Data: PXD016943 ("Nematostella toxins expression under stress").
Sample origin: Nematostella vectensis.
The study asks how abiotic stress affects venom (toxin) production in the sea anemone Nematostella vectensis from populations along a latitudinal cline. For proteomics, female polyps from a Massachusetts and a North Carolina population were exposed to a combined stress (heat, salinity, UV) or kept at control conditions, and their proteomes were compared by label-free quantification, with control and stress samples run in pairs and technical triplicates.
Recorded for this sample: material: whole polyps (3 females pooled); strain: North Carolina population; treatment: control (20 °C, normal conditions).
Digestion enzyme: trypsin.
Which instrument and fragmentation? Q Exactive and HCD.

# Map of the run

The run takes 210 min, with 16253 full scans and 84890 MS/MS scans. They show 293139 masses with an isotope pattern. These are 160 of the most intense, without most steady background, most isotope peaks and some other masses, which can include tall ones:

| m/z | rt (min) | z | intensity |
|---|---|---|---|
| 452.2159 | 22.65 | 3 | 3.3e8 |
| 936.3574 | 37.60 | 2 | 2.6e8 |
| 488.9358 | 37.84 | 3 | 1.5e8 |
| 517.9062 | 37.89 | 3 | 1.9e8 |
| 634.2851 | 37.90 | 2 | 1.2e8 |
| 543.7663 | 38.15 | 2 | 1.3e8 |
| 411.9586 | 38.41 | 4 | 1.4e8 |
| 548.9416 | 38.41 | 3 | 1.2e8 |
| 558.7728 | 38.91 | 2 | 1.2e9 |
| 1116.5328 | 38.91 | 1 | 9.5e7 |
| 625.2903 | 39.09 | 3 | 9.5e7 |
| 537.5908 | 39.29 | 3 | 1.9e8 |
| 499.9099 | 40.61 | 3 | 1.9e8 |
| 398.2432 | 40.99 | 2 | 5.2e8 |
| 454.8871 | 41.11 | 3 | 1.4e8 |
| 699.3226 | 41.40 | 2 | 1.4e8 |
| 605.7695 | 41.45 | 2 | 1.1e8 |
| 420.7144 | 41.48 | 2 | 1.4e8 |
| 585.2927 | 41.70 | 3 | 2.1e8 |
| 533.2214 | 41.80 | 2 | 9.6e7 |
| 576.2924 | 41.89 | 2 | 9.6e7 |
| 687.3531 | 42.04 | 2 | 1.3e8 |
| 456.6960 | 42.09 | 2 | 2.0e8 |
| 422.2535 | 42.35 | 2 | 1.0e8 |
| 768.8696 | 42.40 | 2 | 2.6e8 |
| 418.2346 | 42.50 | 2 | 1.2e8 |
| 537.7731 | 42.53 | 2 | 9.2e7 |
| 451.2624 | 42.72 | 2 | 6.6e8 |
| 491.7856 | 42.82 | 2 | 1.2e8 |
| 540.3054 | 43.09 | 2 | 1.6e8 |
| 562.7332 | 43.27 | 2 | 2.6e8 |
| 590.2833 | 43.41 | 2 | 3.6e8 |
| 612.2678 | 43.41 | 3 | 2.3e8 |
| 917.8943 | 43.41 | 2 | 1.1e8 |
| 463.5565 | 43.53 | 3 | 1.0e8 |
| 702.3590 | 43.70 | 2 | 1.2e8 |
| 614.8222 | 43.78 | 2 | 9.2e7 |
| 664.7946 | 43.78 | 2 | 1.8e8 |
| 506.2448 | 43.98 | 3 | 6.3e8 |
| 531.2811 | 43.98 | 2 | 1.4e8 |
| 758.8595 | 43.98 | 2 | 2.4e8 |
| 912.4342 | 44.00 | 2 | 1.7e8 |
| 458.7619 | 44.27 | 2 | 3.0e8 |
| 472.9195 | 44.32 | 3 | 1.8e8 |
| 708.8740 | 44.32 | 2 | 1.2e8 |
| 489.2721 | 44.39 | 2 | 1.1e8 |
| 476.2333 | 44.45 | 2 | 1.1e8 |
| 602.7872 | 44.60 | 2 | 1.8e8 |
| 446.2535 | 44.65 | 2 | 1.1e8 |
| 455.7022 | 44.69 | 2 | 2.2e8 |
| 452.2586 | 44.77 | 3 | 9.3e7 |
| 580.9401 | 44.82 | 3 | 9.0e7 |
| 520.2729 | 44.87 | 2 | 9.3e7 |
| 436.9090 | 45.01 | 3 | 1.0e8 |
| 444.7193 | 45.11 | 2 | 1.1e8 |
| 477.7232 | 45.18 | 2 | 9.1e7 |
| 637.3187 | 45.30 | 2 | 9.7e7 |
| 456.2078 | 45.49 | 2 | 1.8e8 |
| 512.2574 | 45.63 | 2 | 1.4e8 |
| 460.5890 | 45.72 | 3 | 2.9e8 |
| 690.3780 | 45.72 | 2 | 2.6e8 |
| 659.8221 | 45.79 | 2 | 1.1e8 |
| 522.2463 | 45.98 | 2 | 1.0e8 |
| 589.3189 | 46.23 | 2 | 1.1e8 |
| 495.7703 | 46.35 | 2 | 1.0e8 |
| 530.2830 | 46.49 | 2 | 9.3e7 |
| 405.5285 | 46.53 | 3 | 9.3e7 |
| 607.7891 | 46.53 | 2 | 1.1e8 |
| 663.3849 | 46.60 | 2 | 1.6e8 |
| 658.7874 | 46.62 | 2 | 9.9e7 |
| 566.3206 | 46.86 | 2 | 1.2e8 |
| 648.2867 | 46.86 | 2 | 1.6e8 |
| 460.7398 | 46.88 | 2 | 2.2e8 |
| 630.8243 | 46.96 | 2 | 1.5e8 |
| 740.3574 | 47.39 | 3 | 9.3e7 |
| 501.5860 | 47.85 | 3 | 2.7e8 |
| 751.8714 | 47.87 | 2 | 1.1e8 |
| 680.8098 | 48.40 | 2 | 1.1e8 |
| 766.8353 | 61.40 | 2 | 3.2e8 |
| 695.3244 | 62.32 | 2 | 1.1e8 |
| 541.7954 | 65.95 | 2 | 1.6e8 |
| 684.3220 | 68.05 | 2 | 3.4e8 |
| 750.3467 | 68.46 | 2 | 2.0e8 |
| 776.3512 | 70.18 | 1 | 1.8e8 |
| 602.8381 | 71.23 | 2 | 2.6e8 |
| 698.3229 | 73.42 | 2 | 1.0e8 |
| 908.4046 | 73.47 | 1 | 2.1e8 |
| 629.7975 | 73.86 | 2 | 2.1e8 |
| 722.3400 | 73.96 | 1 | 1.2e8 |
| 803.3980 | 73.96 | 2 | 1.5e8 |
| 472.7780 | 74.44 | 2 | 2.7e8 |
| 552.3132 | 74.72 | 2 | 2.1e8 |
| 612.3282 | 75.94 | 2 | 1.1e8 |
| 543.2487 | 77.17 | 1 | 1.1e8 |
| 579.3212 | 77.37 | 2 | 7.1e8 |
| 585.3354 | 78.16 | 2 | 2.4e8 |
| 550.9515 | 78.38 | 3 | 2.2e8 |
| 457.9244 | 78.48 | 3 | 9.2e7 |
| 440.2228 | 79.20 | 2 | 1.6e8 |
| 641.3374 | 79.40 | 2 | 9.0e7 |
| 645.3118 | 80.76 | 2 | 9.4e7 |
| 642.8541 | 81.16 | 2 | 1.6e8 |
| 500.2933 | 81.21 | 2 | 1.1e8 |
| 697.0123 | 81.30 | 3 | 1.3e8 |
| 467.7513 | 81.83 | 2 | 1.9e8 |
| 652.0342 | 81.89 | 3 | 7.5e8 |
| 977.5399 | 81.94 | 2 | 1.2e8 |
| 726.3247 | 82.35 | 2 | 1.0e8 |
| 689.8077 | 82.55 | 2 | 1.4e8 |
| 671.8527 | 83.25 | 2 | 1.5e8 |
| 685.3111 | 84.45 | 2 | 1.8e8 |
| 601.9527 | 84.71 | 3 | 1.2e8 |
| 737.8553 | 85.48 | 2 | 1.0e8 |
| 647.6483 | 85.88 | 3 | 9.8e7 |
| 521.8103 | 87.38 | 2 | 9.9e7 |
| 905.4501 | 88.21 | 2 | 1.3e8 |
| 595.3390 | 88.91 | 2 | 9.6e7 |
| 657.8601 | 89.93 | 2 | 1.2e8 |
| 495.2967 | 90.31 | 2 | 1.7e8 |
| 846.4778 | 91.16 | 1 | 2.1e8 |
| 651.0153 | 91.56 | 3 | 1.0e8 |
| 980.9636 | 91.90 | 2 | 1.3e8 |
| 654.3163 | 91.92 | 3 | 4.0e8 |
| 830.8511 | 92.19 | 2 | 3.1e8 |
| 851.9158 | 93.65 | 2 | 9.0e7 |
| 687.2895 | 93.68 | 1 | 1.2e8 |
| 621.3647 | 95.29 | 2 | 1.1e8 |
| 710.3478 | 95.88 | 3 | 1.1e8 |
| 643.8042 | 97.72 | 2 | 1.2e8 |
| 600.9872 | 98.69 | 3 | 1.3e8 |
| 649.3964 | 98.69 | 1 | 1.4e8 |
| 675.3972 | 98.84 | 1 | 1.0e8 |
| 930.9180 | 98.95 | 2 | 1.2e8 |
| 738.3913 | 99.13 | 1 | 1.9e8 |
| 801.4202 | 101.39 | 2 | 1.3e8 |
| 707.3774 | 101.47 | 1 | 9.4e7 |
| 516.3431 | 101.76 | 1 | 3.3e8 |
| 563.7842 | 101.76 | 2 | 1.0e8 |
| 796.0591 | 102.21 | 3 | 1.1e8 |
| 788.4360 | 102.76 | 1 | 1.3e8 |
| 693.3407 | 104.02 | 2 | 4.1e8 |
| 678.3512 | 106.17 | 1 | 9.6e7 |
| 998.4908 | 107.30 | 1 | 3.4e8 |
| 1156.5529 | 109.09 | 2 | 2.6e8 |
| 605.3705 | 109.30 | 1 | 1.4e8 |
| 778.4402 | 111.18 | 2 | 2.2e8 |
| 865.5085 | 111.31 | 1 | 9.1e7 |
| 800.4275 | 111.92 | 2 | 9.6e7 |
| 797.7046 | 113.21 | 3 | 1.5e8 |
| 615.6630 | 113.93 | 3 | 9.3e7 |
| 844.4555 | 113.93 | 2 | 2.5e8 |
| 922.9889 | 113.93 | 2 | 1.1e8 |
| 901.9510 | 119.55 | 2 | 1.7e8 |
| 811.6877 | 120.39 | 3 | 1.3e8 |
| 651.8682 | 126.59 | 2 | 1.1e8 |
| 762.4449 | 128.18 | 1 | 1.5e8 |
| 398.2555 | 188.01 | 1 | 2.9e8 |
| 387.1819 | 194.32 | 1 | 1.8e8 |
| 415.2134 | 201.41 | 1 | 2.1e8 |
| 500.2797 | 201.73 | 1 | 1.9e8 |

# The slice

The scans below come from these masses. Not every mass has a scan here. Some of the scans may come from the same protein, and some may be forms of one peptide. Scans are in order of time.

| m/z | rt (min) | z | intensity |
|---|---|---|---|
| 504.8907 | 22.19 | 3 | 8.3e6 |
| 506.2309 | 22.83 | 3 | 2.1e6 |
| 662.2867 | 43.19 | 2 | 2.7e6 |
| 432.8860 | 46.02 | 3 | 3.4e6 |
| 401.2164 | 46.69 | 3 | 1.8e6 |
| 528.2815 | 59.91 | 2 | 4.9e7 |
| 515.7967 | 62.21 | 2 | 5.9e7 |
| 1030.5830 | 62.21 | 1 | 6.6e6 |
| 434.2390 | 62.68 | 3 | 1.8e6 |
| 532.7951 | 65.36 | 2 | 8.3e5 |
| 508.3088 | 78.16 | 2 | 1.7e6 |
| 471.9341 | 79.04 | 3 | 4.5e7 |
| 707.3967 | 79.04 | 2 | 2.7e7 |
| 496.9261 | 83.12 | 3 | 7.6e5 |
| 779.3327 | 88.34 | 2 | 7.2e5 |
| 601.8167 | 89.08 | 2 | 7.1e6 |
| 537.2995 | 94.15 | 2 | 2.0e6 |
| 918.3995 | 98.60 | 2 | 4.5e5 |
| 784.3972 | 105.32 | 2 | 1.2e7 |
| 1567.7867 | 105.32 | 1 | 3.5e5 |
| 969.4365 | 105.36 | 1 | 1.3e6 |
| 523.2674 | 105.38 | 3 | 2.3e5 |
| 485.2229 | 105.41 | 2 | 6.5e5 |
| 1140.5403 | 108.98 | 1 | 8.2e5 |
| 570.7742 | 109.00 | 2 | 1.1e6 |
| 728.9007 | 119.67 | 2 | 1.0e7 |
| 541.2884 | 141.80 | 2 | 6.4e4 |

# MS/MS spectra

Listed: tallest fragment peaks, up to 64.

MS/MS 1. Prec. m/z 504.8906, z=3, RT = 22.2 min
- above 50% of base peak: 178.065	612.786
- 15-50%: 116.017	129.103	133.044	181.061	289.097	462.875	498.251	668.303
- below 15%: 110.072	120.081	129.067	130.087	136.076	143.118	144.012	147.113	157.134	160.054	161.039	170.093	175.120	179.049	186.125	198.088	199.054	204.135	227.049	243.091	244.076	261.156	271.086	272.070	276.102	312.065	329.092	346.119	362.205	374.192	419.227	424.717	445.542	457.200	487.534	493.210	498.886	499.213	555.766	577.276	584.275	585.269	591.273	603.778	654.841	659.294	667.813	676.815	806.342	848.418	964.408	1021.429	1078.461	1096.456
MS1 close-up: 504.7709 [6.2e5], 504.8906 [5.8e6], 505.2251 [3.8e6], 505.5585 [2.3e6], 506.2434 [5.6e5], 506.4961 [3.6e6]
Leading candidate: C(+57.02)QGGDFTRGDGTGGK (confidence 99%)
From: Peptidyl-prolyl cis-trans isomerase (NEMVEDRAFT_v1g237586, A7SXN2)
Peaks accounted for:
  147.113 y1 +K
  204.135 y2 +G
  261.156 y3 +G
  362.205 y4 +T
  419.227 y5 +G
  591.273 y7 +GD
  374.192 y8²⁺ +R
  848.418 y9 +T
  424.717 y9²⁺
  498.251 y10²⁺ +F
  555.766 y11²⁺ +D
  584.275 y12²⁺ +G
  612.786 y13²⁺ +G
  676.815 y14²⁺ +Q
  289.097 b2 +C(+57.02)Q
  346.119 b3 +G
  129.103 y1-H2O
  130.087 y1-NH3
  186.125 y2-H2O
  603.778 y13-H2O²⁺
  667.813 y14-H2O²⁺
  668.303 y14-NH3²⁺
  271.086 b2-H2O
  272.070 b2-NH3
  329.092 b3-NH3
  133.044 a1
  498.886 precursor-H2O³⁺
  499.213 precursor-NH3³⁺
  120.081 imm. F

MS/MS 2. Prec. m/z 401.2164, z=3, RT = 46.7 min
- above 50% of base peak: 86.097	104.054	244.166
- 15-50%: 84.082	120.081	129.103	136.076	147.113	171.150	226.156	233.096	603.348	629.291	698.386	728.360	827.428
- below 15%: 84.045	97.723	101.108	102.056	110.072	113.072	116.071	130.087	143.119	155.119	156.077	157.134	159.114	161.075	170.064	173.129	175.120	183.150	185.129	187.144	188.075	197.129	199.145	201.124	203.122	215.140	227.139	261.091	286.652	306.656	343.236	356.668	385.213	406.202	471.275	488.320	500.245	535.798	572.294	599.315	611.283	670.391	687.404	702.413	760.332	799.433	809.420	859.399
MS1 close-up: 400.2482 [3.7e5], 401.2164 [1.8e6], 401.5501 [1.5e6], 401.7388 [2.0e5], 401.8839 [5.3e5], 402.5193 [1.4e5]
Leading candidate: MELRDDVVPK (confidence 99%)
From: Peptidyl-prolyl cis-trans isomerase (NEMVEDRAFT_v1g237586, A7SXN2)
Peaks accounted for:
  147.113 y1 +K
  244.166 y2 +P
  343.236 y3 +V
  471.275 y8²⁺
  535.798 y9²⁺ +E
  261.091 b2 +ME
  760.332 b6
  859.399 b7 +V
  129.103 y1-H2O
  130.087 y1-NH3
  226.156 y2-H2O
  227.139 y2-NH3
  233.096 a2
  500.245 internal LRDD
  84.045 imm. E-H2O
  84.082 imm. K-NH3
  86.097 imm. L/I
  101.108 imm. K
  102.056 imm. E
  104.054 imm. M

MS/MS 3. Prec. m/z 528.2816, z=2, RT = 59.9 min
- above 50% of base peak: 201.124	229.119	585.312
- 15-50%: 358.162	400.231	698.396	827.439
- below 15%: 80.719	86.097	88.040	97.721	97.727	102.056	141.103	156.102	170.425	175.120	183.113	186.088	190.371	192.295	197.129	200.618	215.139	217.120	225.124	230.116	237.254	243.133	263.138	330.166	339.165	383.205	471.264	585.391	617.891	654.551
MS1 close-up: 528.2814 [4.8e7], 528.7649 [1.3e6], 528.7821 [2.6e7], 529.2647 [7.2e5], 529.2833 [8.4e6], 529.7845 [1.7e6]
Leading candidate: DIEIGGAPAGR (confidence 99%)
From: Peptidyl-prolyl cis-trans isomerase (NEMVEDRAFT_v1g237586, A7SXN2)
Peaks accounted for:
  175.120 y1 +R
  400.231 y4 +PAG
  471.264 y5 +A
  585.312 y7 +GG
  698.396 y8 +I
  827.439 y9 +E
  229.119 b2 +DI
  358.162 b3 +E
  383.205 y4-NH3
  88.040 a1
  201.124 a2
  330.166 a3
  186.088 internal GGA
  215.139 internal IE-CO
  225.124 internal IE-H2O
  243.133 internal IE
  86.097 imm. L/I
  102.056 imm. E

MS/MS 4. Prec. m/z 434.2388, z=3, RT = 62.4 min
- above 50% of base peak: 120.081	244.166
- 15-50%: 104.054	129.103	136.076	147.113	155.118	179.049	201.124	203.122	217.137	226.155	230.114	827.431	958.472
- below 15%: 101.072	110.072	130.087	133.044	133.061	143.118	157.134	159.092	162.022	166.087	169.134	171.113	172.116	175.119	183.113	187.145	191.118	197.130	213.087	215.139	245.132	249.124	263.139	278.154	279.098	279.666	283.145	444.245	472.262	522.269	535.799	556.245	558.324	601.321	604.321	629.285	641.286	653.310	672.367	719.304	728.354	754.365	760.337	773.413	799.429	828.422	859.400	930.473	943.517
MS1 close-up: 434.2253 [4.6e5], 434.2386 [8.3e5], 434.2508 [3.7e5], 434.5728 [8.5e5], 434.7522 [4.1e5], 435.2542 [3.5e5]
Compared with scan 2, the neutral mass is about 99.07 Da heavier. Recurring here: scan 2's y1, y2 and y9²⁺. Moved by the same mass: that scan's b6 to 859.400 (b7 here), b7 to 958.472 (b8 here).
Leading candidate: VMELRDDVVPK (confidence 99%)
From: Peptidyl-prolyl cis-trans isomerase (NEMVEDRAFT_v1g237586, A7SXN2)
Peaks accounted for:
  147.113 y1 +K
  244.166 y2 +P
  672.367 y6
  535.799 y9²⁺ +ELR
  601.321 y10²⁺ +M
  859.400 b7
  958.472 b8 +V
  129.103 y1-H2O
  130.087 y1-NH3
  226.155 y2-H2O
  203.122 a2
  930.473 a8
  104.054 imm. M

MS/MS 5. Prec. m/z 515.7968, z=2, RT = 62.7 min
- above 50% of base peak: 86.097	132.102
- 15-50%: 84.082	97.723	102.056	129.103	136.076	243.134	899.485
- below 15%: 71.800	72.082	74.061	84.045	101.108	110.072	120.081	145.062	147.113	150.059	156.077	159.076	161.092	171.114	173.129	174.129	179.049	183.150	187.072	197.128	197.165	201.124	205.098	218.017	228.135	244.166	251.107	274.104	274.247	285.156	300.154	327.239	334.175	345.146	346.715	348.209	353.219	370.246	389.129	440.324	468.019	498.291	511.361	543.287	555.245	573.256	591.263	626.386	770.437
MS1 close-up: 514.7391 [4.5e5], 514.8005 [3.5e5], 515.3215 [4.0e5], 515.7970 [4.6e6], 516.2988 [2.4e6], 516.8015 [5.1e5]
Leading candidate: KVVIADSGEL (confidence 99%)
From: Peptidyl-prolyl cis-trans isomerase (NEMVEDRAFT_v1g237586, A7SXN2)
Peaks accounted for:
  132.102 y1 +L
  591.263 y6
  327.239 b3 +KVV
  440.324 b4 +I
  511.361 b5 +A
  626.386 b6 +D
  770.437 b8 +SG
  899.485 b9 +E
  243.134 y2-H2O
  300.154 y3-H2O
  573.256 y6-H2O
  348.209 b7-H2O²⁺
  101.108 a1
  145.062 internal SG
  159.076 internal AD-CO
  187.072 internal AD
  274.104 internal ADS
  389.129 internal DSGE
  72.082 imm. V
  84.045 imm. E-H2O
  84.082 imm. K-NH3
  86.097 imm. L/I
  102.056 imm. E

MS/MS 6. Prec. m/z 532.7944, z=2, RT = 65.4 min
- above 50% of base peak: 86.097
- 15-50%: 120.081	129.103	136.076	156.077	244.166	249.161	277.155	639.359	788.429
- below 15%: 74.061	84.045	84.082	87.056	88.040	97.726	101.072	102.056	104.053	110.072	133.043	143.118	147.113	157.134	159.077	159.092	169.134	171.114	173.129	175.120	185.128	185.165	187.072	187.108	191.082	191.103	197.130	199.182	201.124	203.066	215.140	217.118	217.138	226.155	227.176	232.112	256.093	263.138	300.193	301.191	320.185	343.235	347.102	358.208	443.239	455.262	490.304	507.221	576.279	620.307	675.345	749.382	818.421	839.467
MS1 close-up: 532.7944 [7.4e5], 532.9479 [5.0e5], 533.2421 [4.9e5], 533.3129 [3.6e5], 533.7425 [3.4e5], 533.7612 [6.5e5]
Leading candidate: LYLVNTEGR (confidence 95%)
From: NudC domain-containing protein 1 (NEMVEDRAFT_v1g235501, A7SHY3)
Peaks accounted for:
  175.120 y1 +R
  576.279 y5
  675.345 y6 +V
  788.429 y7 +L
  277.155 b2 +LY
  249.161 a2
  74.061 imm. T
  84.045 imm. E-H2O
  86.097 imm. L/I
  87.056 imm. N
  102.056 imm. E
  136.076 imm. Y

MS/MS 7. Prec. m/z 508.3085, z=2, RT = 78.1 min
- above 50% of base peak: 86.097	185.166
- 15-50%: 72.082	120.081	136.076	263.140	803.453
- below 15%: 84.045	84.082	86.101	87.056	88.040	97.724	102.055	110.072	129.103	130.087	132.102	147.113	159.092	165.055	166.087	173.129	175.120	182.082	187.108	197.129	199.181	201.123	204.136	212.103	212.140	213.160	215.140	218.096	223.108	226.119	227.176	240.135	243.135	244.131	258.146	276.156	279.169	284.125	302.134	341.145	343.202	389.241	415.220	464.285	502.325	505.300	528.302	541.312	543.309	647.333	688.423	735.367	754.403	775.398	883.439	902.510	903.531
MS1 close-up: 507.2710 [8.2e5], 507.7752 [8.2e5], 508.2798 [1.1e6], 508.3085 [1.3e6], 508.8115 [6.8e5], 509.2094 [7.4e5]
Leading candidate: LVDSVLLEK (confidence 99%)
From: Purple acid phosphatase C-terminal domain-containing protein (NEMVEDRAFT_v1g224141, A7T9E6)
Peaks accounted for:
  147.113 y1 +K
  276.156 y2 +E
  389.241 y3 +L
  502.325 y4 +L
  688.423 y6 +SV
  803.453 y7 +D
  213.160 b2 +LV
  415.220 b4 +DS
  129.103 y1-H2O
  130.087 y1-NH3
  258.146 y2-H2O
  185.166 a2
  187.108 internal SV
  199.181 internal LL-CO
  215.140 internal LE-CO
  227.176 internal LL
  243.135 internal LE
  284.125 internal VDS-H2O
  302.134 internal VDS
  72.082 imm. V
  84.045 imm. E-H2O
  84.082 imm. K-NH3
  86.097 imm. L/I
  88.040 imm. D
  102.055 imm. E

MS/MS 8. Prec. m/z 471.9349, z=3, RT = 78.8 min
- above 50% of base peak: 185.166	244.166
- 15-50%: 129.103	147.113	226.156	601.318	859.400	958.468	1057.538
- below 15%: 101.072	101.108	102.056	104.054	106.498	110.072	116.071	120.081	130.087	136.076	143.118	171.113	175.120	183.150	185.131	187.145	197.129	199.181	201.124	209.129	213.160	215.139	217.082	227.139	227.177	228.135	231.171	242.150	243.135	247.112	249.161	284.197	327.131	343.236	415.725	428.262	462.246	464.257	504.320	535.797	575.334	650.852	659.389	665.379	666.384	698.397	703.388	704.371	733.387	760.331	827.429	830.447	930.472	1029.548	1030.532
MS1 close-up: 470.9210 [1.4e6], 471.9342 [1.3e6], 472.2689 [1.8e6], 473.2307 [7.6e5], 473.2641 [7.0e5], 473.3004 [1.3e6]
Compared with scan 4, this peptide measures about 113.09 Da heavier. Shared peaks include that scan's y1, y2, y9²⁺ and y10²⁺.
Leading candidate: IVMELRDDVVPK (confidence 99%)
From: Peptidyl-prolyl cis-trans isomerase (NEMVEDRAFT_v1g237586, A7SXN2)
Peaks accounted for:
  147.113 y1 +K
  244.166 y2 +P
  343.236 y3 +V
  535.797 y9²⁺
  601.318 y10²⁺ +M
  650.852 y11²⁺ +V
  213.160 b2 +IV
  129.103 y1-H2O
  130.087 y1-NH3
  226.156 y2-H2O
  227.139 y2-NH3
  185.166 a2
  197.129 internal VP
  215.139 internal EL-CO
  243.135 internal EL
  101.108 imm. K
  102.056 imm. E
  104.054 imm. M

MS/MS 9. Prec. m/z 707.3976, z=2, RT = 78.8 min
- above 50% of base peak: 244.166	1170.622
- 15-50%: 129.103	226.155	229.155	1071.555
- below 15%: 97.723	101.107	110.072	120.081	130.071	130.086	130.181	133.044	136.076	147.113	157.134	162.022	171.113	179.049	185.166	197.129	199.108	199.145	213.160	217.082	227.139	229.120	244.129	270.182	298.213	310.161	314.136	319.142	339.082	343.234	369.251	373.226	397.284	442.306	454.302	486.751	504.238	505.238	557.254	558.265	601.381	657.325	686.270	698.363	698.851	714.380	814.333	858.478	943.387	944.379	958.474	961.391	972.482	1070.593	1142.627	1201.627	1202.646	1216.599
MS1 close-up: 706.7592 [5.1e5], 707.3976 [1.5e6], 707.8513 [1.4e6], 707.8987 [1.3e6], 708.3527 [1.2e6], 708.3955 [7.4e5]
The same neutral mass as scan 8, at another charge and at about the same time. Recurring here: scan 8's b2, y1, y2 and y3.
Leading candidate: IVMELRDDVVPK (confidence 99%)
From: Peptidyl-prolyl cis-trans isomerase (NEMVEDRAFT_v1g237586, A7SXN2)
Peaks accounted for:
  147.113 y1 +K
  244.166 y2 +P
  343.234 y3 +V
  442.306 y4 +V
  1070.593 y9
  1201.627 y10 +M
  213.160 b2 +IV
  972.482 b8
  486.751 b8²⁺
  1071.555 b9 +V
  1170.622 b10 +V
  129.103 y1-H2O
  130.086 y1-NH3
  226.155 y2-H2O
  227.139 y2-NH3
  185.166 a2
  1142.627 a10
  197.129 internal VP
  199.145 internal VV
  101.107 imm. K

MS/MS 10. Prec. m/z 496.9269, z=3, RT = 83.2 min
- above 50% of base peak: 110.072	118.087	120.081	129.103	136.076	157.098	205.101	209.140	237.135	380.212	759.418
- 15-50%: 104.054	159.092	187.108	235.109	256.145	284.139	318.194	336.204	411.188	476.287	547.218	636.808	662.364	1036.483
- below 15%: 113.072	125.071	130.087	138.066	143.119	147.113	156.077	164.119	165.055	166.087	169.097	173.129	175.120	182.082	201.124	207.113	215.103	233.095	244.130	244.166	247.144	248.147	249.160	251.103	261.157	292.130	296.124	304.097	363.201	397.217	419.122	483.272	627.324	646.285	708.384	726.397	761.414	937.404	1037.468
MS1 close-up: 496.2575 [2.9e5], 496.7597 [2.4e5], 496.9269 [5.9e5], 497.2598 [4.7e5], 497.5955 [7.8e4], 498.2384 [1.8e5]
Leading candidate: HVVFGSVKDGMDVV (confidence 99%)
From: Peptidyl-prolyl cis-trans isomerase (NEMVEDRAFT_v1g237586, A7SXN2)
Peaks accounted for:
  118.087 y1 +V
  237.135 b2 +HV
  336.204 b3 +V
  483.272 b4 +F
  627.324 b6 +GS
  726.397 b7 +V
  636.808 b12²⁺
  318.194 b3-H2O
  708.384 b7-H2O
  209.140 a2
  244.130 internal GSV
  292.130 internal FGS
  304.097 internal DGM
  419.122 internal DGMD
  104.054 imm. M
  110.072 imm. H
  120.081 imm. F

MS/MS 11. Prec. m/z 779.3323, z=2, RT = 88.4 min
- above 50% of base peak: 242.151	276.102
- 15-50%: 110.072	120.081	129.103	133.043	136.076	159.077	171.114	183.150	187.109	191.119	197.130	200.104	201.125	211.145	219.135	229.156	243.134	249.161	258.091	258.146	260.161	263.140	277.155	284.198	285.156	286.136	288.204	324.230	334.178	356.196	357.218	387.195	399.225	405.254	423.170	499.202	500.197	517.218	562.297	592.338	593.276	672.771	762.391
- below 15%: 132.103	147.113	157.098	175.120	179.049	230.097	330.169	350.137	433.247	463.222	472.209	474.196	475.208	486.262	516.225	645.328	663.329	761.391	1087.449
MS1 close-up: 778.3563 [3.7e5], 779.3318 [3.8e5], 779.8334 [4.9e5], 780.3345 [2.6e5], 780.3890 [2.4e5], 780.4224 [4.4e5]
Leading candidate: unknown

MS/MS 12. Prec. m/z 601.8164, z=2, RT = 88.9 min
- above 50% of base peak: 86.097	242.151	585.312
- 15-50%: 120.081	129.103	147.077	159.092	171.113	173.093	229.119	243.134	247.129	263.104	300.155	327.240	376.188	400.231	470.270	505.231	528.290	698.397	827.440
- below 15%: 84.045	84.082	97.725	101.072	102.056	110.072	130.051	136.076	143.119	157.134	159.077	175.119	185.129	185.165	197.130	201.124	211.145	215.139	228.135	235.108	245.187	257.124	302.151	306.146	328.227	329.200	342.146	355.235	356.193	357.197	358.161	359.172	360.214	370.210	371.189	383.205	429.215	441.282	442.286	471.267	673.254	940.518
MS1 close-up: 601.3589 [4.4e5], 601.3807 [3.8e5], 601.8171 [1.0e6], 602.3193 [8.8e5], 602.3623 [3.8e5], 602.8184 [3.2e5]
Compared with scan 3, this peptide measures about 147.07 Da heavier. Shared peaks include that scan's y1, y4, y5, y7, y8 and y9. Shifted by that mass: that scan's b2 to 376.188 (b3 here), b3 to 505.231 (b4 here).
Leading candidate: FDIEIGGAPAGR (confidence 99%)
From: Peptidyl-prolyl cis-trans isomerase (NEMVEDRAFT_v1g237586, A7SXN2)
Peaks accounted for:
  175.119 y1 +R
  400.231 y4 +PAG
  471.267 y5 +A
  528.290 y6 +G
  585.312 y7 +G
  698.397 y8 +I
  827.440 y9 +E
  940.518 y10 +I
  263.104 b2 +FD
  376.188 b3 +I
  505.231 b4 +E
  383.205 y4-NH3
  235.108 a2
  228.135 internal IGG
  300.155 internal EIG
  358.161 internal DIE
  84.045 imm. E-H2O
  86.097 imm. L/I
  102.056 imm. E
  120.081 imm. F

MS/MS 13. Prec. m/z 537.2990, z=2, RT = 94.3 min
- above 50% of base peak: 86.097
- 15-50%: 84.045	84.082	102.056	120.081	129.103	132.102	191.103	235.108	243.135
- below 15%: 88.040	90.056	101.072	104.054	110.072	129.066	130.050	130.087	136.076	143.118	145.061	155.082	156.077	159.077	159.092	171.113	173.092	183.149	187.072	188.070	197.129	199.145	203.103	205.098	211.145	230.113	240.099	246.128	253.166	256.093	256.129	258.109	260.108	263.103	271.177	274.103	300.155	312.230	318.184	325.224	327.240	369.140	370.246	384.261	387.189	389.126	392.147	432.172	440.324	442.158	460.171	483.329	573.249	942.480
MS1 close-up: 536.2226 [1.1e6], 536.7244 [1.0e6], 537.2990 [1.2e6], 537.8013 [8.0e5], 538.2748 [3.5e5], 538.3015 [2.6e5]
Leading candidate: (+43.01)-KVVIADSGEL (confidence 35%); else something else (confidence 65%)
From: Peptidyl-prolyl cis-trans isomerase (NEMVEDRAFT_v1g237586, A7SXN2), if the peptide is right
Peaks accounted for:
  132.102 y1 +L
  271.177 b2 +(+43.01)-KV
  370.246 b3 +V
  483.329 b4 +I
  243.135 y2-H2O
  300.155 y3-H2O
  387.189 y4-H2O
  573.249 y6-H2O
  253.166 b2-H2O
  256.093 internal ADS-H2O
  274.103 internal ADS
  312.230 internal VVI
  84.045 imm. E-H2O
  84.082 imm. K-NH3
  86.097 imm. L/I
  88.040 imm. D
  102.056 imm. E

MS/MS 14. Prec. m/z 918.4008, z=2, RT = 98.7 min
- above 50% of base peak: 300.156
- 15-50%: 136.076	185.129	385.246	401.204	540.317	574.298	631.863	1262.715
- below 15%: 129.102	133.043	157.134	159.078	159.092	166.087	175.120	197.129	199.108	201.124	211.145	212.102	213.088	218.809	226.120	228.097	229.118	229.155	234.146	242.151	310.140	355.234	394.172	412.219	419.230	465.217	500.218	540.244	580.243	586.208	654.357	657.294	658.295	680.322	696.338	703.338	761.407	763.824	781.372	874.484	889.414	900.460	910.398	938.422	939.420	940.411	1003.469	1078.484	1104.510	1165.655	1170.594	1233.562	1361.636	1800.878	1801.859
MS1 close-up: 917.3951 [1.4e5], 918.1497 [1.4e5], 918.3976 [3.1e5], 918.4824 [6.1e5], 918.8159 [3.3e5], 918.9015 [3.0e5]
Leading candidate: ASSDNQETNWEHIGTF (confidence 90%)
From: NudC domain-containing protein 1 (NEMVEDRAFT_v1g235501, A7SHY3)
Peaks accounted for:
  166.087 y1 +F
  574.298 y5
  703.338 y6 +E
  889.414 y7 +W
  1003.469 y8 +N
  1104.510 y9 +T
  1233.562 y10 +E
  1361.636 y11 +Q
  159.078 b2 +AS
  419.230 y4-H2O
  228.097 b3-H2O
  586.208 b6-NH3
  159.092 imm. W

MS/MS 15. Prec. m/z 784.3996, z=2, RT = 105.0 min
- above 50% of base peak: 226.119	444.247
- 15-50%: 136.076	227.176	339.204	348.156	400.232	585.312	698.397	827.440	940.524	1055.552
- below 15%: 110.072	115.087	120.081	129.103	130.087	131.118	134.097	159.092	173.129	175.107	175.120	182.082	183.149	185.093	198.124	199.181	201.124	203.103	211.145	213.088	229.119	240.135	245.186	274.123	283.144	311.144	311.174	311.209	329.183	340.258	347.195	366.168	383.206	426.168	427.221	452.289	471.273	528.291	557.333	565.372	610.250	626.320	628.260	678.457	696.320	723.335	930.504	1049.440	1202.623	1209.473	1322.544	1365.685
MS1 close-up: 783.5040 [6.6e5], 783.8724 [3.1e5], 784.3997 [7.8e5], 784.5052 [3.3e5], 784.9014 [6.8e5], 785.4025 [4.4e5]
Relative to scan 12, the neutral mass is about 365.17 Da heavier. The peaks in common include that scan's y1, y4, y5, y6, y7, y8, y9 and y10. Shifted by that mass: that scan's b2 to 628.260 (b5 here).
Leading candidate: TTYFDIEIGGAPAGR (confidence 99%)
From: Peptidyl-prolyl cis-trans isomerase (NEMVEDRAFT_v1g237586, A7SXN2)
Peaks accounted for:
  175.120 y1 +R
  400.232 y4 +PAG
  471.273 y5 +A
  528.291 y6 +G
  585.312 y7 +G
  698.397 y8 +I
  827.440 y9 +E
  940.524 y10 +I
  1055.552 y11 +D
  1202.623 y12 +F
  1365.685 y13 +Y
  203.103 b2 +TT
  366.168 b3 +Y
  628.260 b5 +FD
  383.206 y4-NH3
  185.093 b2-H2O
  348.156 b3-H2O
  610.250 b5-H2O
  723.335 b6-H2O
  175.107 a2
  201.124 internal DI-CO
  226.119 internal GAP
  229.119 internal DI
  240.135 internal APA
  426.168 internal YFD
  120.081 imm. F
  136.076 imm. Y

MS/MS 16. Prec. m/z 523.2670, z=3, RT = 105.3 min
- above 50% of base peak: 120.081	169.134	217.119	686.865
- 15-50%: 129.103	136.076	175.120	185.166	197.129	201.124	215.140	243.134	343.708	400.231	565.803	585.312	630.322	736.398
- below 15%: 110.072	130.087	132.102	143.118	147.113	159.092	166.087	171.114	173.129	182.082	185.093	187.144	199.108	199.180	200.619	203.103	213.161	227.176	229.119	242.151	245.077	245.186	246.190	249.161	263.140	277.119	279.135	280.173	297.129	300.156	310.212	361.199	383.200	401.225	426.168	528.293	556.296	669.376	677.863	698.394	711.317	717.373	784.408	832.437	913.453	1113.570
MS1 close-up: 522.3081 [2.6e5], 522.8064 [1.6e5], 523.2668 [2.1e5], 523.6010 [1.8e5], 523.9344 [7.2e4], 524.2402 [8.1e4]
The same neutral mass as scan 15, at another charge and at about the same time. Shared peaks include scan 15's b2, y1, y4, y6, y7 and y8.
Leading candidate: TTYFDIEIGGAPAGR (confidence 90%)
From: Peptidyl-prolyl cis-trans isomerase (NEMVEDRAFT_v1g237586, A7SXN2)
Peaks accounted for:
  175.120 y1 +R
  400.231 y4 +PAG
  200.619 y4²⁺
  528.293 y6 +GA
  585.312 y7 +G
  698.394 y8 +I
  203.103 b2 +TT
  185.093 b2-H2O
  300.156 internal EIG
  426.168 internal YFD
  120.081 imm. F
  136.076 imm. Y

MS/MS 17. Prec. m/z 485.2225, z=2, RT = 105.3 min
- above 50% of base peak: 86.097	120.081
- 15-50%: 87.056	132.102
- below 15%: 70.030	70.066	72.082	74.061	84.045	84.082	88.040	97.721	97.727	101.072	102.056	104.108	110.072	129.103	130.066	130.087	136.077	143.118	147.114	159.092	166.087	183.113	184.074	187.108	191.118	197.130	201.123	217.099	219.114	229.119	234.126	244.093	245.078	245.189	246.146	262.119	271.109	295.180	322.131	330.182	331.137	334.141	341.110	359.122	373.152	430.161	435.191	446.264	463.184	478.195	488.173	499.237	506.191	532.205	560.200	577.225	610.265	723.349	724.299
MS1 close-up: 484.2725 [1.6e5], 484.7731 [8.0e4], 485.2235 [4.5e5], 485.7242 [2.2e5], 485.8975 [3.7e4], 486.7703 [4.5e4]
Leading candidate: FADENFNL (confidence 98%)
From: Peptidyl-prolyl cis-trans isomerase (NEMVEDRAFT_v1g237586, A7SXN2)
Peaks accounted for:
  132.102 y1 +L
  246.146 y2 +N
  219.114 b2 +FA
  334.141 b3 +D
  463.184 b4 +E
  577.225 b5 +N
  724.299 b6 +F
  229.119 y2-NH3
  560.200 b5-NH3
  191.118 a2
  435.191 a4
  234.126 internal NF-CO
  244.093 internal EN
  245.078 internal DE
  262.119 internal NF
  341.110 internal DEN-H2O
  359.122 internal DEN
  430.161 internal ADEN
  506.191 internal DENF
  84.045 imm. E-H2O
  86.097 imm. L/I
  87.056 imm. N
  88.040 imm. D
  102.056 imm. E
  120.081 imm. F

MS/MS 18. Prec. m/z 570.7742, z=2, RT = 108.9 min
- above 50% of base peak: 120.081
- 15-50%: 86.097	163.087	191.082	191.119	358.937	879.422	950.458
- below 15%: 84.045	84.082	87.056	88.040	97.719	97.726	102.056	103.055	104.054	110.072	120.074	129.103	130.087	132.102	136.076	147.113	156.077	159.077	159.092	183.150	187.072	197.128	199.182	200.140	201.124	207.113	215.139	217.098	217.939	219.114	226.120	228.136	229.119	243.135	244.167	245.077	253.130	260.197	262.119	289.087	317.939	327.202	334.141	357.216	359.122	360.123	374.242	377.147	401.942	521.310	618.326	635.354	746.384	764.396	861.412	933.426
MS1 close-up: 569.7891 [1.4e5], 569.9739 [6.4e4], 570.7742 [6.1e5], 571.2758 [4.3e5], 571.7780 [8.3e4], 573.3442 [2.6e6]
Leading candidate: (+43.01)-FADENFNLK (confidence 85%); else something else (confidence 15%)
From: Peptidyl-prolyl cis-trans isomerase (NEMVEDRAFT_v1g237586, A7SXN2)
Peaks accounted for:
  147.113 y1 +K
  260.197 y2 +L
  374.242 y3 +N
  521.310 y4 +F
  635.354 y5 +N
  764.396 y6 +E
  879.422 y7 +D
  950.458 y8 +A
  191.082 b1 +(+43.01)-F
  262.119 b2 +A
  377.147 b3 +D
  129.103 y1-H2O
  130.087 y1-NH3
  357.216 y3-NH3
  618.326 y5-NH3
  746.384 y6-H2O
  861.412 y7-H2O
  933.426 y8-NH3
  163.087 a1
  159.077 internal AD-CO
  187.072 internal AD
  200.140 internal NL-CO
  228.136 internal NL
  245.077 internal DE
  359.122 internal DEN
  84.045 imm. E-H2O
  84.082 imm. K-NH3
  86.097 imm. L/I
  87.056 imm. N
  88.040 imm. D
  102.056 imm. E
  120.081 imm. F

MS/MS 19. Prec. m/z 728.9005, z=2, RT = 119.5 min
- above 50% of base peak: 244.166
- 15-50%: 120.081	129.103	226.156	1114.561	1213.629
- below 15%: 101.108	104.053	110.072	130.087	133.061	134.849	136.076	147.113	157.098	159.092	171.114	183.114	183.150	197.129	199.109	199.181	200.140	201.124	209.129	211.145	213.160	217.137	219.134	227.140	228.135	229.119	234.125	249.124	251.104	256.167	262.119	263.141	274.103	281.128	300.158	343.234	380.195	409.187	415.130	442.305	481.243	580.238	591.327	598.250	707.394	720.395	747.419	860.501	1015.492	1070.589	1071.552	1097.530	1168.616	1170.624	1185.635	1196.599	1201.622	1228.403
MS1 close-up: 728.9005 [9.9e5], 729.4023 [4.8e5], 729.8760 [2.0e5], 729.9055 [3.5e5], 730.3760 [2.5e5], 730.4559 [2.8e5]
Against scan 8, the neutral mass is about 43.00 Da heavier. The peaks in common include scan 8's y1, y2 and y3. Moved by the same mass: that scan's b2 to 256.167.
Leading candidate: (+43.01)-IVMELRDDVVPK (confidence 90%)
From: Peptidyl-prolyl cis-trans isomerase (NEMVEDRAFT_v1g237586, A7SXN2)
Peaks accounted for:
  147.113 y1 +K
  244.166 y2 +P
  343.234 y3 +V
  442.305 y4 +V
  1070.589 y9
  1201.622 y10 +M
  157.098 b1 +(+43.01)-I
  256.167 b2 +V
  1015.492 b8
  1114.561 b9 +V
  1213.629 b10 +V
  130.087 y1-NH3
  226.156 y2-H2O
  227.140 y2-NH3
  1097.530 b9-NH3
  1196.599 b10-NH3
  129.103 a1
  1185.635 a10
  197.129 internal VP
  101.108 imm. K
  104.053 imm. M

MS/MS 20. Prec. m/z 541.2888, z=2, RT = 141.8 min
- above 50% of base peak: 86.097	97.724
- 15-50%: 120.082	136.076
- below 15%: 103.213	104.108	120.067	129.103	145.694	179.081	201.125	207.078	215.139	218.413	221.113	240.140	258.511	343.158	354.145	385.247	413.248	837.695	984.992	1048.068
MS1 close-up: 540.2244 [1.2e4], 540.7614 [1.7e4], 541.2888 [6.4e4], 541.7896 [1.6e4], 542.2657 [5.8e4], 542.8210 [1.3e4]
Leading candidate: unassigned

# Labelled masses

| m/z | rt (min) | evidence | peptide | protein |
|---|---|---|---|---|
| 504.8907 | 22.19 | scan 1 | C(+57.02)QGGDFTRGDGTGGK | Peptidyl-prolyl cis-trans isomerase (A7SXN2) |
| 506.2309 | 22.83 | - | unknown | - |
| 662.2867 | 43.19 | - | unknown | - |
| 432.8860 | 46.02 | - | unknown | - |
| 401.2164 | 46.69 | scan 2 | MELRDDVVPK | Peptidyl-prolyl cis-trans isomerase (A7SXN2) |
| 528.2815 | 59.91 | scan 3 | DIEIGGAPAGR | Peptidyl-prolyl cis-trans isomerase (A7SXN2) |
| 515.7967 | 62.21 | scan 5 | KVVIADSGEL | Peptidyl-prolyl cis-trans isomerase (A7SXN2) |
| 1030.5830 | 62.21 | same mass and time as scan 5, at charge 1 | KVVIADSGEL | Peptidyl-prolyl cis-trans isomerase (A7SXN2) |
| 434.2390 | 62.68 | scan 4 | VMELRDDVVPK | Peptidyl-prolyl cis-trans isomerase (A7SXN2) |
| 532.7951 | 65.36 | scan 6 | LYLVNTEGR | NudC domain-containing protein 1 (A7SHY3) |
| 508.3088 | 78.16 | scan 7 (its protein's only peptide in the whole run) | LVDSVLLEK | Purple acid phosphatase C-terminal domain-containing protein (A7T9E6) (rests on one peptide) |
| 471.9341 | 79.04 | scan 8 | IVMELRDDVVPK | Peptidyl-prolyl cis-trans isomerase (A7SXN2) |
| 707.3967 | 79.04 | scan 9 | IVMELRDDVVPK | Peptidyl-prolyl cis-trans isomerase (A7SXN2) |
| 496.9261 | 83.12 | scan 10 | HVVFGSVKDGMDVV | Peptidyl-prolyl cis-trans isomerase (A7SXN2) |
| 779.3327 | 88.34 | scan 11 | unknown | - |
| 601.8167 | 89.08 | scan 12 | FDIEIGGAPAGR | Peptidyl-prolyl cis-trans isomerase (A7SXN2) |
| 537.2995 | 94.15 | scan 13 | (+43.01)-KVVIADSGEL (only a guess) | Peptidyl-prolyl cis-trans isomerase (A7SXN2), if the peptide is right |
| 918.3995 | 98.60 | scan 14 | ASSDNQETNWEHIGTF | NudC domain-containing protein 1 (A7SHY3) |
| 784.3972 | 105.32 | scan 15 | TTYFDIEIGGAPAGR | Peptidyl-prolyl cis-trans isomerase (A7SXN2) |
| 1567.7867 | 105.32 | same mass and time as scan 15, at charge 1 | TTYFDIEIGGAPAGR | Peptidyl-prolyl cis-trans isomerase (A7SXN2) |
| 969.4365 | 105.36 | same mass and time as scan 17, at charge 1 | FADENFNL | Peptidyl-prolyl cis-trans isomerase (A7SXN2) |
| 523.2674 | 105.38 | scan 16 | TTYFDIEIGGAPAGR | Peptidyl-prolyl cis-trans isomerase (A7SXN2) |
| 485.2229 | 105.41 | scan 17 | FADENFNL | Peptidyl-prolyl cis-trans isomerase (A7SXN2) |
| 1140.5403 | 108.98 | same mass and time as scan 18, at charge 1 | (+43.01)-FADENFNLK | Peptidyl-prolyl cis-trans isomerase (A7SXN2) |
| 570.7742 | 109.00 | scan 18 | (+43.01)-FADENFNLK | Peptidyl-prolyl cis-trans isomerase (A7SXN2) |
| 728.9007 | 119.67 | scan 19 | (+43.01)-IVMELRDDVVPK | Peptidyl-prolyl cis-trans isomerase (A7SXN2) |
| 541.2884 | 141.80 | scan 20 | unknown | - |

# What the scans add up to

- Scans 1, 2, 3, 4, 5, 8, 9, 10, 12, 15, 16, 17, 18 and 19: 11 peptides of Peptidyl-prolyl cis-trans isomerase (NEMVEDRAFT_v1g237586, A7SXN2). These scans cover residues 4-30, 61-75, 82-90, 125-138 and 154-163 of its 163 residues. Scan 13 may belong here too.
- Scans 6 and 14: 2 peptides of NudC domain-containing protein 1 (NEMVEDRAFT_v1g235501, A7SHY3). These scans cover residues 135-143 and 471-486 of its 572 residues.